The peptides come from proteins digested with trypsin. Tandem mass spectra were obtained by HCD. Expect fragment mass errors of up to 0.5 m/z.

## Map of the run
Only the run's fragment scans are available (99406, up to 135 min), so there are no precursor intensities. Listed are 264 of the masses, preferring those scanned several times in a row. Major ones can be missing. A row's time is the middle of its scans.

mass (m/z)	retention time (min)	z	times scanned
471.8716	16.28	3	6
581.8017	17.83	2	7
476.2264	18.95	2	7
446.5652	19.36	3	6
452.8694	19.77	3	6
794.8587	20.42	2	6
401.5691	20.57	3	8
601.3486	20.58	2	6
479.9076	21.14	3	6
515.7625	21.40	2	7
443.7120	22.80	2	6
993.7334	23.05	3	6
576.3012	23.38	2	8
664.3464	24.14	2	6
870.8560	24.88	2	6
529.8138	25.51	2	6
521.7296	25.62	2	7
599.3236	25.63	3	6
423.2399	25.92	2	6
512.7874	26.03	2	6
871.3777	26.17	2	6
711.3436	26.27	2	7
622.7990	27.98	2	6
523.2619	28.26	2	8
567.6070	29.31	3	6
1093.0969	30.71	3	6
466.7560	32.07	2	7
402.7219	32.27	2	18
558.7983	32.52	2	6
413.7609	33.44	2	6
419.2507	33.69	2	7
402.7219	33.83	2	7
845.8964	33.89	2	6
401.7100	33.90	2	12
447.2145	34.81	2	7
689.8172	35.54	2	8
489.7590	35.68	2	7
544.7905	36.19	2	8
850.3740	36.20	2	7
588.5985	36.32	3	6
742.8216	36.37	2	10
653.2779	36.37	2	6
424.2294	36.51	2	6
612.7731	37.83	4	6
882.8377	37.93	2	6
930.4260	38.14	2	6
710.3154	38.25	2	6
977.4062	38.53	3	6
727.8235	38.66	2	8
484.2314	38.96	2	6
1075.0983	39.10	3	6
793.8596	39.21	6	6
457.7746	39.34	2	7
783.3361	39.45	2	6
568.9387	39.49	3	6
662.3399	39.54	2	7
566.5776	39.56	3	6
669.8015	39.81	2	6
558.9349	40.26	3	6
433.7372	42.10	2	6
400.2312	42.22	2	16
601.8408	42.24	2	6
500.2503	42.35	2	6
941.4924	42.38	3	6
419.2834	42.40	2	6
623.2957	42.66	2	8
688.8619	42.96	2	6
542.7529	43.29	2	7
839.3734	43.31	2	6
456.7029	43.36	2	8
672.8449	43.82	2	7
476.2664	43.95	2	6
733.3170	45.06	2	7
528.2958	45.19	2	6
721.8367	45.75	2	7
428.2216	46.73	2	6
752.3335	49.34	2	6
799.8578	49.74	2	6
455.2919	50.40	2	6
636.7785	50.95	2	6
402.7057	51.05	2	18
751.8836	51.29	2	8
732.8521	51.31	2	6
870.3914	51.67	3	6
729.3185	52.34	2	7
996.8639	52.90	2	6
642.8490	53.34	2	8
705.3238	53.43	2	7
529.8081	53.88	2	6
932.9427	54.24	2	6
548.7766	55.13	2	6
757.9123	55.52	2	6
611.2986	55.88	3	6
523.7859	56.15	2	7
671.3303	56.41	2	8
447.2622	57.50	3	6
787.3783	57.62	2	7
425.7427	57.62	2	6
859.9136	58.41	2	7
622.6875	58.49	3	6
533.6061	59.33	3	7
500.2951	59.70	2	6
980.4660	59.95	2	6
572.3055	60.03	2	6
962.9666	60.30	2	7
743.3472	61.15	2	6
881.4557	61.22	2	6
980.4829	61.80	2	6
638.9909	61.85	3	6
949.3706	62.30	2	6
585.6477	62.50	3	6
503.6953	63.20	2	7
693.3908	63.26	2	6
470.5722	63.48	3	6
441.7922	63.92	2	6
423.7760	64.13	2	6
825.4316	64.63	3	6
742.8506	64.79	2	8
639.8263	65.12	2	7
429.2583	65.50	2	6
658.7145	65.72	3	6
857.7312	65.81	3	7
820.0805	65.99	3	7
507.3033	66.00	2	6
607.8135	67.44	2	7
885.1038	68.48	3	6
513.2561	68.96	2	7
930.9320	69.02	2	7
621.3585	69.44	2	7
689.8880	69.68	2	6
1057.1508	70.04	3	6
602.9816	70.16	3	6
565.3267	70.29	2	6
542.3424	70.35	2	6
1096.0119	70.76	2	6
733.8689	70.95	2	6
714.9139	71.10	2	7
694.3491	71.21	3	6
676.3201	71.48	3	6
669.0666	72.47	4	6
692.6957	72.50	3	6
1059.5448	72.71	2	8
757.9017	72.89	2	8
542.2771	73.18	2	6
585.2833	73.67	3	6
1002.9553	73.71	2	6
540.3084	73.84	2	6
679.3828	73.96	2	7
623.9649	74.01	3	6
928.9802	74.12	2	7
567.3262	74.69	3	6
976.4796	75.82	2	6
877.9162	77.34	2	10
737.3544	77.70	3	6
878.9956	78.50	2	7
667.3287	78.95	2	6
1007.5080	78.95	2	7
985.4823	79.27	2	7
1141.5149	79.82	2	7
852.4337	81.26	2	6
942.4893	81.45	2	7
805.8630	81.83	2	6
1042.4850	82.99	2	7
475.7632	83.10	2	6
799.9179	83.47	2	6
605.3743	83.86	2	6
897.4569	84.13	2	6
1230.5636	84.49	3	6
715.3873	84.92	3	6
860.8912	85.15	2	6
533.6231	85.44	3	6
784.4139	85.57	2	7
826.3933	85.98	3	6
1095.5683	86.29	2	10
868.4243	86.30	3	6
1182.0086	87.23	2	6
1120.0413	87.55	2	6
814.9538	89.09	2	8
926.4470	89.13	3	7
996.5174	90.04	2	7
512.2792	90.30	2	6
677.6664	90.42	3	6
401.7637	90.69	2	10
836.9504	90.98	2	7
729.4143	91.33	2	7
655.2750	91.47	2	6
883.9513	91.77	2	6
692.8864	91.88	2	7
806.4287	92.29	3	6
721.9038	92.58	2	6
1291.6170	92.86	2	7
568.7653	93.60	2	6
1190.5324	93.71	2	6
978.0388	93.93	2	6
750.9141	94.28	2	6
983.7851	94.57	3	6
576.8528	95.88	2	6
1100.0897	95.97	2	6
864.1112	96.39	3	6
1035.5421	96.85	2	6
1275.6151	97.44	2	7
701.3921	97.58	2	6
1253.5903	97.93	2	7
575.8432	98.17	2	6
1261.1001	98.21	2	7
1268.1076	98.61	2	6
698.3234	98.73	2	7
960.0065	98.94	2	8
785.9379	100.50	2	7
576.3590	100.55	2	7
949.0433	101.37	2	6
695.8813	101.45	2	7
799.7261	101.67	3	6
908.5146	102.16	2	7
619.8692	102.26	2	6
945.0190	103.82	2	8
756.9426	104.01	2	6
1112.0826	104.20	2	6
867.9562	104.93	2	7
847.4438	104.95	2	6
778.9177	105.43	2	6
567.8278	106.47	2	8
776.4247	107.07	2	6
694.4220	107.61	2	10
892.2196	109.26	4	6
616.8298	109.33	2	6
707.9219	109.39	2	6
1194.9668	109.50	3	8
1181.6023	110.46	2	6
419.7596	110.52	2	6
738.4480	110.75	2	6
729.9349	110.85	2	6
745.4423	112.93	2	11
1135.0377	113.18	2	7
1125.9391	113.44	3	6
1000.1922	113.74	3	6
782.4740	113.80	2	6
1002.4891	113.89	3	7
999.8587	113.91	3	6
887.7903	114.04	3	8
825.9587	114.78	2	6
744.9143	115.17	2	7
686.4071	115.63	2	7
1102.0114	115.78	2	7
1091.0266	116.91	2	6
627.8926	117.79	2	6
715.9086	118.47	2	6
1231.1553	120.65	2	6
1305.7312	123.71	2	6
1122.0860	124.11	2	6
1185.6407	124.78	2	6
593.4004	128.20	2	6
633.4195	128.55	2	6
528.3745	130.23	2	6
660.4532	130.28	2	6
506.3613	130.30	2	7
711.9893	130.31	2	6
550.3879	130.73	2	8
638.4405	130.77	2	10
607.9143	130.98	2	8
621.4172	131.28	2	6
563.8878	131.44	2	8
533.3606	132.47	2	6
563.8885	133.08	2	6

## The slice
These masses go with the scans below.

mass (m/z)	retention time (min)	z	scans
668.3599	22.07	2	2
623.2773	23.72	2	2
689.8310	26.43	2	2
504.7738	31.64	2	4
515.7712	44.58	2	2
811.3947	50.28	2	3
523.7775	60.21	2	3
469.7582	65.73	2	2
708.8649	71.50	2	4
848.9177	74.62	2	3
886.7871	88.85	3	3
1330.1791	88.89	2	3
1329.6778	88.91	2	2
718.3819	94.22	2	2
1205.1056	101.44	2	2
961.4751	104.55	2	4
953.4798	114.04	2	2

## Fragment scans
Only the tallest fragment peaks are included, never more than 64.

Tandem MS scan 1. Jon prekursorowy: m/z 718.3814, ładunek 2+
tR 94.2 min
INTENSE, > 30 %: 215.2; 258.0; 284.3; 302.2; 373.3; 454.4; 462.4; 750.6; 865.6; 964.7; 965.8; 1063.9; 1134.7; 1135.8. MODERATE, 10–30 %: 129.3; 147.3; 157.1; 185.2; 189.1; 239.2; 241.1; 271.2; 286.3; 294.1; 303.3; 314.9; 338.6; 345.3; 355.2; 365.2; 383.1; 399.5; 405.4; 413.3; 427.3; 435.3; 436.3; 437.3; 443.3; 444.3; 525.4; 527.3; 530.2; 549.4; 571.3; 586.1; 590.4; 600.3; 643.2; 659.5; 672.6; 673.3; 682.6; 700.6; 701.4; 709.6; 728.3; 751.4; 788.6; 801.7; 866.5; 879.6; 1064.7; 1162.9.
Putative peptide: STLAVVDAAWQFK, 0.99
Annotated peaks: {"129.3": "y(1)-H2O", "147.3": "y(1)", "189.1": "b(2)", "284.3": "b(3)-H2O", "302.2": "b(3)", "345.3": "a(4)", "373.3": "b(4)", "405.4": "y(3)-NH3", "454.4": "b(5)-H2O", "590.4": "y(4)-H2O", "709.6": "precursor-H2O^2", "750.6": "y(6)", "751.4": "y(6) M+1", "865.6": "y(7)", "866.5": "y(7) M+1", "964.7": "y(8)", "965.8": "y(8) M+1", "1063.9": "y(9)", "1064.7": "y(9) M+1", "1134.7": "y(10)", "1135.8": "y(10) M+1"}

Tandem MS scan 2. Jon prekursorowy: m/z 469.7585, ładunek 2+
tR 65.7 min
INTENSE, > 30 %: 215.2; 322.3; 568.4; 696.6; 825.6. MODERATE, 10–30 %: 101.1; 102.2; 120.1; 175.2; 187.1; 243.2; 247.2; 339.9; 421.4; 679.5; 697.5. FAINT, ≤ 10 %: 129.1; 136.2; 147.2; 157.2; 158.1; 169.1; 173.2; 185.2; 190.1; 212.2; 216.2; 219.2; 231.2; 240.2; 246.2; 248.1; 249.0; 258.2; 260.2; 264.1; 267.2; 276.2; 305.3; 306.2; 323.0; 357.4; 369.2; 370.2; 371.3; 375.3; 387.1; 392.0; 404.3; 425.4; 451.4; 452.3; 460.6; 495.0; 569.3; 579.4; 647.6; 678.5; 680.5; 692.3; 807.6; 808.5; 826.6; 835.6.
Putative peptide: LEQFVFR, 0.99
Annotated peaks: {"120.1": "immonium F", "157.2": "y(1)-H2O", "175.2": "y(1)", "215.2": "a(2)", "243.2": "b(2)", "305.3": "y(2)-NH3", "322.3": "y(2)", "371.3": "b(3)", "421.4": "y(3)", "568.4": "y(4)", "569.3": "y(4) M+1", "679.5": "y(5)-NH3", "680.5": "y(5)-NH3 M+1", "696.6": "y(5)", "697.5": "y(5) M+1", "807.6": "y(6)-H2O", "825.6": "y(6)", "826.6": "y(6) M+1"}

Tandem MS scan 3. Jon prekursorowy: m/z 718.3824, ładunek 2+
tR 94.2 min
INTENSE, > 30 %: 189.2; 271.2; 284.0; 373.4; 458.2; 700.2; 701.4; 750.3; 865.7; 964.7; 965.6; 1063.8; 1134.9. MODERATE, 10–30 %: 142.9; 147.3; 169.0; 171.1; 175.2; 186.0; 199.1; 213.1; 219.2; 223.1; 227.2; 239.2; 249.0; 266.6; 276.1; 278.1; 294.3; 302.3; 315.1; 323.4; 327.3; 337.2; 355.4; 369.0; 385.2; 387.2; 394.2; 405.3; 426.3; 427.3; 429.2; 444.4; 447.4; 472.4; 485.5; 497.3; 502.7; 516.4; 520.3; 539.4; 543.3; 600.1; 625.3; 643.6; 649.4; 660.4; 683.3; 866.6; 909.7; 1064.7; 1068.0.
Same precursor as scan 1 and at about the same time. Shared peaks include that scan's b(3), b(4), y(1), y(6), y(7), y(8), y(9) and y(10).
Putative peptide: STLAVVDAAWQFK, 0.99
Annotated peaks: {"147.3": "y(1)", "171.1": "b(2)-H2O", "189.2": "b(2)", "294.3": "y(2)", "302.3": "b(3)", "355.4": "b(4)-H2O", "373.4": "b(4)", "444.4": "a(5)", "472.4": "b(5)", "750.3": "y(6)", "865.7": "y(7)", "866.6": "y(7) M+1", "964.7": "y(8)", "965.6": "y(8) M+1", "1063.8": "y(9)", "1064.7": "y(9) M+1", "1134.9": "y(10)"}

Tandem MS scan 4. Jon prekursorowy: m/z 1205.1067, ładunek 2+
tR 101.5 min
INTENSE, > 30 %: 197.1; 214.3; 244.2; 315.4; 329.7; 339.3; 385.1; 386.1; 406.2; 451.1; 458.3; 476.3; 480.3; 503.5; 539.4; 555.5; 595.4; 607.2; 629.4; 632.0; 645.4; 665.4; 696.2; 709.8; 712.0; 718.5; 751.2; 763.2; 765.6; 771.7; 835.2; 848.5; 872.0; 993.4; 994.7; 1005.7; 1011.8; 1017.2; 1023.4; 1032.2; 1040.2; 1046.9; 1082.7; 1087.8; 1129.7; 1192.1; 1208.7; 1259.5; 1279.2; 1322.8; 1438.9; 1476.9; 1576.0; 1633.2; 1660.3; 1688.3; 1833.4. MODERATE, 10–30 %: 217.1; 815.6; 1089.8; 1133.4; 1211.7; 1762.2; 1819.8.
Putative peptide: M[Oxidation]IESGLEGVEFIAGNTDAQVLAK as its M+1 isotope, 0.60
Annotated peaks: {"629.4": "y(6) or b(6)-H2O", "815.6": "b(8)-H2O", "1087.8": "y(11)", "1208.7": "b(11)", "1476.9": "y(14)", "1576.0": "y(15)", "1633.2": "y(16)", "1762.2": "y(17)"}

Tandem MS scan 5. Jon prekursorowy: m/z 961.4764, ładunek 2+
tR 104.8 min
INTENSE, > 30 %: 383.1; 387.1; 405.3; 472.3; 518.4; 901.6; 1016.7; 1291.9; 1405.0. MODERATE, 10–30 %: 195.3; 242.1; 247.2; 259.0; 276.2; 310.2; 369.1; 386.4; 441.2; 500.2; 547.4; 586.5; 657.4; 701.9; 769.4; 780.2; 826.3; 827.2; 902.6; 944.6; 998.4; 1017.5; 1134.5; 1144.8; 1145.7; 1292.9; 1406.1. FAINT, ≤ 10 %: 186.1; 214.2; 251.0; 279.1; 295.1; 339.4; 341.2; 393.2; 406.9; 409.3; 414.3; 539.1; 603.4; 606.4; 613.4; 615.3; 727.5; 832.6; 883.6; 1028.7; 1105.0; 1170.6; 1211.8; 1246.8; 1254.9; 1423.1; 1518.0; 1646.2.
Putative peptide: EM[Oxidation]QIIFQDPFASLNPR, 0.99
Annotated peaks: {"386.4": "y(3)", "387.1": "b(3)-H2O", "405.3": "b(3)", "500.2": "b(4)-H2O or y(9)-H2O^2", "518.4": "b(4)", "586.5": "y(5)", "603.4": "a(5)", "613.4": "b(5)-H2O", "657.4": "y(6)", "883.6": "y(8)-H2O", "901.6": "y(8)", "902.6": "y(8) M+1", "1016.7": "y(9)", "1017.5": "y(9) M+1", "1144.8": "y(10)", "1145.7": "y(10) M+1", "1291.9": "y(11)", "1292.9": "y(11) M+1", "1405.0": "y(12)", "1406.1": "y(12) M+1", "1518.0": "y(13)", "1646.2": "y(14)"}

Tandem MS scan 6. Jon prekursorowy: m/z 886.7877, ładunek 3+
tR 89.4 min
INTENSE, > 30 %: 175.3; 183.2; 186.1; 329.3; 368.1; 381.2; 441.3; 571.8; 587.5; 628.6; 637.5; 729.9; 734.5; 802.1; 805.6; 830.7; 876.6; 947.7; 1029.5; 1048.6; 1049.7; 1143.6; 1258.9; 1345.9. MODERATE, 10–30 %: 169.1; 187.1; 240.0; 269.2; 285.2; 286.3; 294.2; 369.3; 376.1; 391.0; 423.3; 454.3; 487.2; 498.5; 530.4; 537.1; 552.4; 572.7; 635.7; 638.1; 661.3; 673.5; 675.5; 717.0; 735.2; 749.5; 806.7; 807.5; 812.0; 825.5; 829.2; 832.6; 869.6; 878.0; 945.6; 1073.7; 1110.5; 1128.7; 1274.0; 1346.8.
Putative peptide: GQVSPTADQTTGAVSPLTAAAFGQNLR, 0.99
Annotated peaks: {"169.1": "b(2)-NH3", "175.3": "y(1)", "186.1": "b(2)", "285.2": "b(3)", "294.2": "y(5)^2", "368.1": "y(6)^2", "530.4": "y(4)", "552.4": "b(6)-H2O", "587.5": "y(5)", "673.5": "y(13)^2", "734.5": "y(6)", "749.5": "b(16)^2 or y(15)-H2O^2", "805.6": "y(7)", "806.7": "y(7) M+1", "876.6": "y(8)", "947.7": "y(9)", "1048.6": "y(10)", "1049.7": "y(10) M+1", "1143.6": "b(12)", "1258.9": "y(12)", "1345.9": "y(13)", "1346.8": "y(13) M+1"}

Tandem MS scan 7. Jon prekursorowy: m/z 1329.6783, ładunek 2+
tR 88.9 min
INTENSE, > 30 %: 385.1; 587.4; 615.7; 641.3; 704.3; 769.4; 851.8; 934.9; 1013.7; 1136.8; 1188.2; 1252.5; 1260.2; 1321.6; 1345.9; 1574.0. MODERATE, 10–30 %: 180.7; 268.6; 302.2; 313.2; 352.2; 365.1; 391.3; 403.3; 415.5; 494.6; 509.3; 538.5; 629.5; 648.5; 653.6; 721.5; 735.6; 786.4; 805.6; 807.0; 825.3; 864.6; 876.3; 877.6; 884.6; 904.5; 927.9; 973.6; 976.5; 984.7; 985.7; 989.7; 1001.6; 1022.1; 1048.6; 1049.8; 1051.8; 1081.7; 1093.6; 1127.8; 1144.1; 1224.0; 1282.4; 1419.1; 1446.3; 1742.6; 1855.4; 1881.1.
The same neutral mass as scan 6, at another charge and at about the same time. Shared peaks include that scan's y(5), y(7), y(8), y(10) and y(13).
Putative peptide: GQVSPTADQTTGAVSPLTAAAFGQNLR, 0.90
Annotated peaks: {"587.4": "y(5)", "641.3": "b(7)", "805.6": "y(7)", "876.3": "y(8)", "884.6": "b(9)", "1048.6": "y(10)", "1144.1": "y(23)^2", "1321.6": "precursor-NH3^2", "1345.9": "y(13)"}

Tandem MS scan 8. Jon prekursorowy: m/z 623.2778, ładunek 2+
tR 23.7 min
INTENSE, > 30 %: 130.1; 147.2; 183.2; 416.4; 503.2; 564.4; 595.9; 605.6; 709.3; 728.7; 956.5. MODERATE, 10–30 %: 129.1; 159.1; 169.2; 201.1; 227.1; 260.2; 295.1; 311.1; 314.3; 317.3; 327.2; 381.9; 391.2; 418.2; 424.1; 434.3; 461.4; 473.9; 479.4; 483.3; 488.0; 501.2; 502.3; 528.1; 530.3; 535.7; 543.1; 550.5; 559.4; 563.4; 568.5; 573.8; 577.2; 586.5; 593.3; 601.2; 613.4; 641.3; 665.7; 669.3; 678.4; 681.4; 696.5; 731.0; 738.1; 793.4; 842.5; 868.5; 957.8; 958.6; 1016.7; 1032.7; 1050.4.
Putative peptide: no peptide assigned

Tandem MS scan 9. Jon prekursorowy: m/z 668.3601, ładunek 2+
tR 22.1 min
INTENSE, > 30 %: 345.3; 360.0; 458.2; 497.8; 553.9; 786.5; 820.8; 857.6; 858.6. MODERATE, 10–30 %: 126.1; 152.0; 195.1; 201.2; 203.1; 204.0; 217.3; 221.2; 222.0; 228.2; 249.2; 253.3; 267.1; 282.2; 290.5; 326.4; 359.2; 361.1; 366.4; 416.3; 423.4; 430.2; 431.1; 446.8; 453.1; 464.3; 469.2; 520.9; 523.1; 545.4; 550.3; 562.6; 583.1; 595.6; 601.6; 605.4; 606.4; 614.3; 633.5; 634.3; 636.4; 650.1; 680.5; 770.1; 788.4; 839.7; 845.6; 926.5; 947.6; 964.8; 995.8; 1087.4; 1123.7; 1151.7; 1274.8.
Putative peptide: LVEHAGQQQGIR, 0.75
Annotated peaks: {"195.1": "b(2)-H2O", "345.3": "y(3)", "497.8": "y(9)^2", "550.3": "b(5)", "562.6": "y(10)^2", "601.6": "y(5)", "786.5": "y(7)", "845.6": "b(8)-H2O", "857.6": "y(8)", "858.6": "y(8) M+1", "1123.7": "y(10)"}

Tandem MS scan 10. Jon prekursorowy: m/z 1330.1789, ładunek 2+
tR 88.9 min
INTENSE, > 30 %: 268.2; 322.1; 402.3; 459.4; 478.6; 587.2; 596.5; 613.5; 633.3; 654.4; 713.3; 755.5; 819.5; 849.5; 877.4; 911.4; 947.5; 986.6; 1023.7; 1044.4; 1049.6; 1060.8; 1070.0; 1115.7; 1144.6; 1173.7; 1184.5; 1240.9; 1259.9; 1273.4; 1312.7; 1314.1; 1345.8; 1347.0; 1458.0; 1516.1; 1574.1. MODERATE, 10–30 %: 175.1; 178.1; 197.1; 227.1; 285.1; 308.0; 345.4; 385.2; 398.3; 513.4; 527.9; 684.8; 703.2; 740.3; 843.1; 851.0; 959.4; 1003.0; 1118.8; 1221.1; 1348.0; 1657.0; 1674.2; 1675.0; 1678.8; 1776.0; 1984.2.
Putative peptide: GQVSPTADQTTGAVSPLTAAAFGQNLR as its M+1 isotope, 0.85
Annotated peaks: {"175.1": "y(1)", "268.2": "b(3)-NH3", "285.1": "b(3)", "385.2": "y(3)-NH3", "402.3": "y(3)", "513.4": "y(4)-NH3", "587.2": "y(5)", "947.5": "y(9)", "1345.8": "y(13)", "1347.0": "y(13) M+1", "1516.1": "y(15)", "1657.0": "y(17)-NH3", "1674.2": "y(17)", "1675.0": "y(17) M+1"}

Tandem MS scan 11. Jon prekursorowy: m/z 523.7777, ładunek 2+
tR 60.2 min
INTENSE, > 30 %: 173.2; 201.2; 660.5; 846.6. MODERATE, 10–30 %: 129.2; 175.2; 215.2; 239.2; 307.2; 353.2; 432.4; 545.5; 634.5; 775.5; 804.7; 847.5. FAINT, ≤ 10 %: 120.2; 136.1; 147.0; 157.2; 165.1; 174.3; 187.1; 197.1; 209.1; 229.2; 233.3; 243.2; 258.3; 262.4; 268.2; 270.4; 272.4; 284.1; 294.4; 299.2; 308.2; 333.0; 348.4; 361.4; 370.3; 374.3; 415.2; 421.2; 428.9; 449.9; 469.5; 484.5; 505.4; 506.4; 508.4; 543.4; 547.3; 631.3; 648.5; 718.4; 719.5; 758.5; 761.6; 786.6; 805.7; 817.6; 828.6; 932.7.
Putative peptide: SIADDLGVTR, 0.99
Annotated peaks: {"157.2": "y(1)-H2O", "173.2": "a(2)", "175.2": "y(1)", "201.2": "b(2)", "258.3": "y(2)-H2O", "272.4": "b(3)", "432.4": "y(4)", "545.5": "y(5)", "660.5": "y(6)", "758.5": "y(7)-NH3", "775.5": "y(7)", "828.6": "y(8)-H2O", "846.6": "y(8)", "847.5": "y(8) M+1"}

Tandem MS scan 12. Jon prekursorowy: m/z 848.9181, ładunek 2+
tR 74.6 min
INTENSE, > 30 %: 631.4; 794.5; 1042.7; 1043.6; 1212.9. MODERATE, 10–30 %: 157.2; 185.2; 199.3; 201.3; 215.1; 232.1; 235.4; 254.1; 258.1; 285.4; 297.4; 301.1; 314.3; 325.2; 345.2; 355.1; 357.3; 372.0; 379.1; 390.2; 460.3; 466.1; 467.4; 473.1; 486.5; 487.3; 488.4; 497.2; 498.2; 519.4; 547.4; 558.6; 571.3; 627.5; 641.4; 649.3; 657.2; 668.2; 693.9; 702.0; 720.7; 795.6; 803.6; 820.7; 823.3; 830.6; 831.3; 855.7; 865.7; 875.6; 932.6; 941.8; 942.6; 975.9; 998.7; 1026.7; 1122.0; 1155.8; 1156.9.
Putative peptide: ALDGQGITFYGNVEGR, 0.99
Annotated peaks: {"157.2": "a(2) or y(1)-H2O", "185.2": "b(2)", "232.1": "y(2)", "357.3": "b(4)", "460.3": "y(4)", "467.4": "b(5)-H2O", "627.5": "a(7)", "631.4": "y(6)", "794.5": "y(7)", "795.6": "y(7) M+1", "1042.7": "y(9)", "1043.6": "y(9) M+1", "1155.8": "y(10)", "1212.9": "y(11)"}

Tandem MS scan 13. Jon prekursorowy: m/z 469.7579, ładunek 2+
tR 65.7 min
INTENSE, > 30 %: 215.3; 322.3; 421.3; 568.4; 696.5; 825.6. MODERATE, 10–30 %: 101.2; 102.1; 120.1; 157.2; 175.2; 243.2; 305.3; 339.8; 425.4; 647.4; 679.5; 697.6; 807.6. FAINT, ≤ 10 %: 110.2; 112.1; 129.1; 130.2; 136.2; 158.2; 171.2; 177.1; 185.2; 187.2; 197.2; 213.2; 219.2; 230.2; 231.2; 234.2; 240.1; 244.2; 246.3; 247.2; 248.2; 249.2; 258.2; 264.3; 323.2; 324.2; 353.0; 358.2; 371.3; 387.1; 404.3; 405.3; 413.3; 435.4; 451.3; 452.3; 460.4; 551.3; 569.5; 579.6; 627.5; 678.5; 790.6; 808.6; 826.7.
Same precursor as scan 2 and at about the same time. Shared peaks include scan 2's b(2), b(3), y(1), y(2), y(3), y(4), y(5) and y(6).
Putative peptide: LEQFVFR, 0.99
Annotated peaks: {"120.1": "immonium F", "157.2": "y(1)-H2O", "175.2": "y(1)", "215.3": "a(2)", "243.2": "b(2)", "305.3": "y(2)-NH3", "322.3": "y(2)", "371.3": "b(3)", "413.3": "y(6)^2", "421.3": "y(3)", "568.4": "y(4)", "569.5": "y(4) M+1", "678.5": "y(5)-H2O", "679.5": "y(5)-NH3", "696.5": "y(5)", "697.6": "y(5) M+1", "825.6": "y(6)", "826.7": "y(6) M+1"}

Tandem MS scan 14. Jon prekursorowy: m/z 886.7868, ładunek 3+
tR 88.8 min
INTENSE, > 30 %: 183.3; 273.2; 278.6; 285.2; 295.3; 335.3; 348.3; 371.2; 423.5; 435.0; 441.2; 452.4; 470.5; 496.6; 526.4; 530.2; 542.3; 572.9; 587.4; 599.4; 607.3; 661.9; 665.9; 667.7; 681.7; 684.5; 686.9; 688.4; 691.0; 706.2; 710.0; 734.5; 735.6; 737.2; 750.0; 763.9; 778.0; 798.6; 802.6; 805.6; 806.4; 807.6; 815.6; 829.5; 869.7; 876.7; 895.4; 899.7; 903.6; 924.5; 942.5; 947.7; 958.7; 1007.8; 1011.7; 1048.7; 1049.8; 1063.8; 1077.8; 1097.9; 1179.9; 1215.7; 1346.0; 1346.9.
Same precursor as scan 6. Shared peaks include that scan's y(5), y(6), y(7), y(8), y(9), y(10) and y(13).
Putative peptide: GQVSPTADQTTGAVSPLTAAAFGQNLR, 0.90
Annotated peaks: {"587.4": "y(5)", "734.5": "y(6)", "805.6": "y(7)", "806.4": "y(7) M+1", "876.7": "y(8)", "947.7": "y(9)", "1048.7": "y(10)", "1346.0": "y(13)"}

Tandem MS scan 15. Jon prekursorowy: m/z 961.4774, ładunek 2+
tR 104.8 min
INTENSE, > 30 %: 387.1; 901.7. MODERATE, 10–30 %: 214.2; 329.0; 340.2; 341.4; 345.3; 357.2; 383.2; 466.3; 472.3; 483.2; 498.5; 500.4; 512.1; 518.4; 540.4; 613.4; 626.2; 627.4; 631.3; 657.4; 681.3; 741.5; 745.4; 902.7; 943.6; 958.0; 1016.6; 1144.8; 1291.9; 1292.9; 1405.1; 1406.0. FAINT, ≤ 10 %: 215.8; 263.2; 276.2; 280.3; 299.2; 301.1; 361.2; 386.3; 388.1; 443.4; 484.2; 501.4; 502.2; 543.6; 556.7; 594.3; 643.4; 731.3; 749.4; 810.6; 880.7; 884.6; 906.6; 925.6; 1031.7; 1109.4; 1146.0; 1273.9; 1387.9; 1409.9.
The same precursor as scan 5 and at about the same time. Recurring here: scan 5's b(4), y(3), y(6), y(8), y(9), y(10), y(11) and y(12).
Putative peptide: EM[Oxidation]QIIFQDPFASLNPR, 0.90
Annotated peaks: {"386.3": "y(3)", "387.1": "b(3)-H2O", "388.1": "b(3)-H2O M+1", "500.4": "b(4)-H2O", "518.4": "b(4)", "613.4": "b(5)-H2O", "631.3": "b(5)", "657.4": "y(6)", "884.6": "y(8)-NH3", "901.7": "y(8)", "902.7": "y(8) M+1", "906.6": "b(7)", "1016.6": "y(9)", "1144.8": "y(10)", "1273.9": "y(11)-H2O", "1291.9": "y(11)", "1292.9": "y(11) M+1", "1387.9": "y(12)-NH3", "1405.1": "y(12)", "1406.0": "y(12) M+1"}

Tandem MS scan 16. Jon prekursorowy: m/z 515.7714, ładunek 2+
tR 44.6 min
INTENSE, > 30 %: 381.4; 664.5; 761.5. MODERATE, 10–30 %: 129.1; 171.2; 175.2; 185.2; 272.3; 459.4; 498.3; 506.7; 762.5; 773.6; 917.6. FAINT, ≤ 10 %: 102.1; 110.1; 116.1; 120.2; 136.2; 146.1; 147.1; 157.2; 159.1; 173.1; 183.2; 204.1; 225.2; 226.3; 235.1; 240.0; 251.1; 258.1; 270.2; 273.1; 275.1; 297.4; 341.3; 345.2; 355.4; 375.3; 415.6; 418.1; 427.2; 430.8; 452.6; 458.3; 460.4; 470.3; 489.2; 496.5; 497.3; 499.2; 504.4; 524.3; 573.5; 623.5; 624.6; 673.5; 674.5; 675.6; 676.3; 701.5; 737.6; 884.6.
Putative peptide: LGVPC[Carbamidomethyl]EVTR, 0.99
Annotated peaks: {"157.2": "y(1)-H2O", "171.2": "b(2)", "175.2": "y(1)", "270.2": "b(3)", "375.3": "y(3)", "381.4": "y(6)^2", "430.8": "y(7)^2", "459.4": "y(8)^2", "504.4": "y(4)", "664.5": "y(5)", "761.5": "y(6)", "762.5": "y(6) M+1", "917.6": "y(8)"}

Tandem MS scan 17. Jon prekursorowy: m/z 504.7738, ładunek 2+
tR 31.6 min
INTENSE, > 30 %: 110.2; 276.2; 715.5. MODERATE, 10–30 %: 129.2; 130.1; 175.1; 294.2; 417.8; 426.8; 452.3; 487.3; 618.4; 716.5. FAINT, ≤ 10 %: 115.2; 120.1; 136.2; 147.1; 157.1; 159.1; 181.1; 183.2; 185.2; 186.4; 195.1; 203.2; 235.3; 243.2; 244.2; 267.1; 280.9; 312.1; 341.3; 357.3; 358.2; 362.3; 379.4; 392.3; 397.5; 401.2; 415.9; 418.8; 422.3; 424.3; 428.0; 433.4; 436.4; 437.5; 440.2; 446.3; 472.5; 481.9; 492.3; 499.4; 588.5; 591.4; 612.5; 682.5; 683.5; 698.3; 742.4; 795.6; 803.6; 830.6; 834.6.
Putative peptide: GVHPMQALR, 0.98
Annotated peaks: {"110.2": "immonium H", "129.2": "a(2)", "175.1": "y(1)", "276.2": "b(3)-H2O", "294.2": "b(3)", "341.3": "y(3)-H2O", "426.8": "y(7)^2", "487.3": "y(4)", "618.4": "y(5)", "715.5": "y(6)", "716.5": "y(6) M+1"}

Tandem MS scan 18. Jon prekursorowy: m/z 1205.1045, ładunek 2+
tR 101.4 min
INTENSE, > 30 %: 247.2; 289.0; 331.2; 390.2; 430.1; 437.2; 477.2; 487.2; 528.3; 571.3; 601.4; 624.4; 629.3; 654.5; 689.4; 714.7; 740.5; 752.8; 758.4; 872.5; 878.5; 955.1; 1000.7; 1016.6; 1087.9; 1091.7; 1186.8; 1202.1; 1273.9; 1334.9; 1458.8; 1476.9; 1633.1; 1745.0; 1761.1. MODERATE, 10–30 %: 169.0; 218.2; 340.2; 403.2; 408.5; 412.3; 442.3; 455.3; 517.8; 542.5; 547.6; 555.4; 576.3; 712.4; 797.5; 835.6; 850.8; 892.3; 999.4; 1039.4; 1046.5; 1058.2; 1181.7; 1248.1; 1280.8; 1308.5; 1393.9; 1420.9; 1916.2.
Putative peptide: M[Oxidation]IESGLEGVEFIAGNTDAQVLAK as its M+1 isotope, 0.90
Annotated peaks: {"218.2": "y(2)", "331.2": "y(3)", "390.2": "b(3)", "412.3": "y(4)-H2O", "430.1": "y(4)", "477.2": "b(4)", "629.3": "y(6)", "758.4": "b(7)-H2O", "1016.6": "y(10)", "1087.9": "y(11)", "1476.9": "y(14)", "1633.1": "y(16)"}

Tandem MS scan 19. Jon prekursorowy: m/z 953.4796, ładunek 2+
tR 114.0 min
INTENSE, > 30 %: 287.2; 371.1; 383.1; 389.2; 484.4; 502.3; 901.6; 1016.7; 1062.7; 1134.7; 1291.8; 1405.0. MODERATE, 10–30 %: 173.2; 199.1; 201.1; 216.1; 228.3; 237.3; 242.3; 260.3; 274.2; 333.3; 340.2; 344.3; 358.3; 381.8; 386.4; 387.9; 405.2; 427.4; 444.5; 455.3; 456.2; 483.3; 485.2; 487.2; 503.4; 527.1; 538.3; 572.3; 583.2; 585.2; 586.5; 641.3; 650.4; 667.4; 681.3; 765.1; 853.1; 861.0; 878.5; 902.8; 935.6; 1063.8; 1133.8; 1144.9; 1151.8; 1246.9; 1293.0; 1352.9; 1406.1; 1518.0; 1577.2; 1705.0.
Against scan 5, this peptide measures about 15.99 Da lighter. Shared peaks include that scan's y(3), y(5), y(8), y(9), y(10), y(11), y(12) and y(13). Shifted by that mass: scan 5's b(3) to 389.2, b(4) to 502.3.
Putative peptide: EMQIIFQDPFASLNPR, 0.99
Annotated peaks: {"386.4": "y(3)", "389.2": "b(3)", "484.4": "b(4)-H2O", "502.3": "b(4)", "586.5": "y(5)", "901.6": "y(8)", "902.8": "y(8) M+1", "1016.7": "y(9)", "1144.9": "y(10)", "1291.8": "y(11)", "1293.0": "y(11) M+1", "1405.0": "y(12)", "1406.1": "y(12) M+1", "1518.0": "y(13)"}

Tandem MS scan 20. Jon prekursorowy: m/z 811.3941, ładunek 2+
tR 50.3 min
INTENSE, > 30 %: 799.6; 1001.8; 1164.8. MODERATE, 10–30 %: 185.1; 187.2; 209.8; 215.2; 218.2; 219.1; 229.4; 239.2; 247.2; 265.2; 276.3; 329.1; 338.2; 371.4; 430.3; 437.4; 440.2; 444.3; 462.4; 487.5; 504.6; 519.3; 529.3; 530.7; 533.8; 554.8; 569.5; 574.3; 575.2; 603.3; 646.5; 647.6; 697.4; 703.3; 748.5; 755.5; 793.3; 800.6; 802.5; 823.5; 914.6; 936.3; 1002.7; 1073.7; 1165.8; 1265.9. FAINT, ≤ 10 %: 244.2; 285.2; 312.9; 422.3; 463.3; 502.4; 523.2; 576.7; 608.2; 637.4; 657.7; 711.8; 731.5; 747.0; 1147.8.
Putative peptide: LGGETYSDPQGQLTR, 0.99
Annotated peaks: {"276.3": "y(2)", "371.4": "y(3)-H2O", "430.3": "a(5)", "799.6": "y(7)", "800.6": "y(7) M+1", "802.5": "precursor-H2O^2", "823.5": "b(8)", "914.6": "y(8)", "1001.8": "y(9)", "1002.7": "y(9) M+1", "1164.8": "y(10)", "1165.8": "y(10) M+1", "1265.9": "y(11)"}

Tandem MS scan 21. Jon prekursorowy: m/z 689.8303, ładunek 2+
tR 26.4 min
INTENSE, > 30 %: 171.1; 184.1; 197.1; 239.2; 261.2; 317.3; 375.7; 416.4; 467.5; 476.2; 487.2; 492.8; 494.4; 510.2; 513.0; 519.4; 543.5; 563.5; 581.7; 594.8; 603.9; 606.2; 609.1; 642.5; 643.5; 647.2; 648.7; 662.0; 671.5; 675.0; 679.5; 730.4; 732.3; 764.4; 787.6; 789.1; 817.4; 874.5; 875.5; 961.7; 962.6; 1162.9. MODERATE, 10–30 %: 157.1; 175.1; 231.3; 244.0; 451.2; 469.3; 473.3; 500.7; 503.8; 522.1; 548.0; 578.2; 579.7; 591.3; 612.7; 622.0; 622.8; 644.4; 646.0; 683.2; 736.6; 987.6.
Putative peptide: DTGGSSSGSGVAVAAR, 0.99
Annotated peaks: {"157.1": "y(1)-H2O", "175.1": "y(1)", "317.3": "y(3)", "416.4": "y(4)", "469.3": "y(5)-H2O", "487.2": "y(5) or b(6)-H2O", "643.5": "y(7)", "730.4": "y(8)", "736.6": "b(9)", "787.6": "y(9)", "874.5": "y(10)", "875.5": "y(10) M+1", "961.7": "y(11)", "962.6": "y(11) M+1", "1162.9": "y(14)"}

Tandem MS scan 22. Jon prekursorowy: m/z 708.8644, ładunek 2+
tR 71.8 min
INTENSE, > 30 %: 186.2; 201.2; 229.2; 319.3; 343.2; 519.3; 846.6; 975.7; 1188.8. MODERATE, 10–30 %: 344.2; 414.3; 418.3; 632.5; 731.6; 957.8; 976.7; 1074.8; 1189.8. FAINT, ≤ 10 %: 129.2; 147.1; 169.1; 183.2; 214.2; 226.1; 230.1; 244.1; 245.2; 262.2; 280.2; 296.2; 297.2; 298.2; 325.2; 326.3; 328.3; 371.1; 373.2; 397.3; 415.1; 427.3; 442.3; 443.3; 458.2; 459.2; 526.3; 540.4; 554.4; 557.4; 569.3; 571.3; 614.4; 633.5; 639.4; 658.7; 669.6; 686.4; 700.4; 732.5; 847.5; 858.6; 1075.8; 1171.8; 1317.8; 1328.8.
Putative peptide: VENVEDVLTVGDK, 0.99
Annotated peaks: {"129.2": "y(1)-H2O", "147.1": "y(1)", "201.2": "a(2)", "229.2": "b(2)", "244.1": "y(2)-H2O", "262.2": "y(2)", "319.3": "y(3)", "325.2": "b(3)-H2O", "343.2": "b(3)", "414.3": "a(4)", "418.3": "y(4)", "442.3": "b(4)", "443.3": "b(4) M+1", "519.3": "y(5)", "554.4": "b(5)-NH3", "571.3": "b(5)", "614.4": "y(6)-H2O", "632.5": "y(6)", "633.5": "y(6) M+1", "686.4": "b(6)", "731.6": "y(7)", "732.5": "y(7) M+1", "846.6": "y(8)", "847.5": "y(8) M+1", "975.7": "y(9)", "976.7": "y(9) M+1", "1074.8": "y(10)", "1075.8": "y(10) M+1", "1188.8": "y(11)", "1189.8": "y(11) M+1", "1317.8": "y(12)"}

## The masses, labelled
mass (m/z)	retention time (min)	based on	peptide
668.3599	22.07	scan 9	LVEHAGQQQGIR (uncertain)
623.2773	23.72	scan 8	unassigned
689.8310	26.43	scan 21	DTGGSSSGSGVAVAAR
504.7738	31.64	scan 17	GVHPMQALR
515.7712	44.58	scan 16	LGVPC[Carbamidomethyl]EVTR
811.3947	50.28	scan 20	LGGETYSDPQGQLTR
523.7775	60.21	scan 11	SIADDLGVTR
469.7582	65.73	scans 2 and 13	LEQFVFR
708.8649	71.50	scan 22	VENVEDVLTVGDK
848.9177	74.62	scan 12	ALDGQGITFYGNVEGR
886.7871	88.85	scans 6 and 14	GQVSPTADQTTGAVSPLTAAAFGQNLR
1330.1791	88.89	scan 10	GQVSPTADQTTGAVSPLTAAAFGQNLR as its M+1 isotope
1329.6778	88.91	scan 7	GQVSPTADQTTGAVSPLTAAAFGQNLR
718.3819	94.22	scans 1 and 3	STLAVVDAAWQFK
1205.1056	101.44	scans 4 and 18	M[Oxidation]IESGLEGVEFIAGNTDAQVLAK as its M+1 isotope
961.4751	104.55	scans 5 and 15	EM[Oxidation]QIIFQDPFASLNPR
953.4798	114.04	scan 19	EMQIIFQDPFASLNPR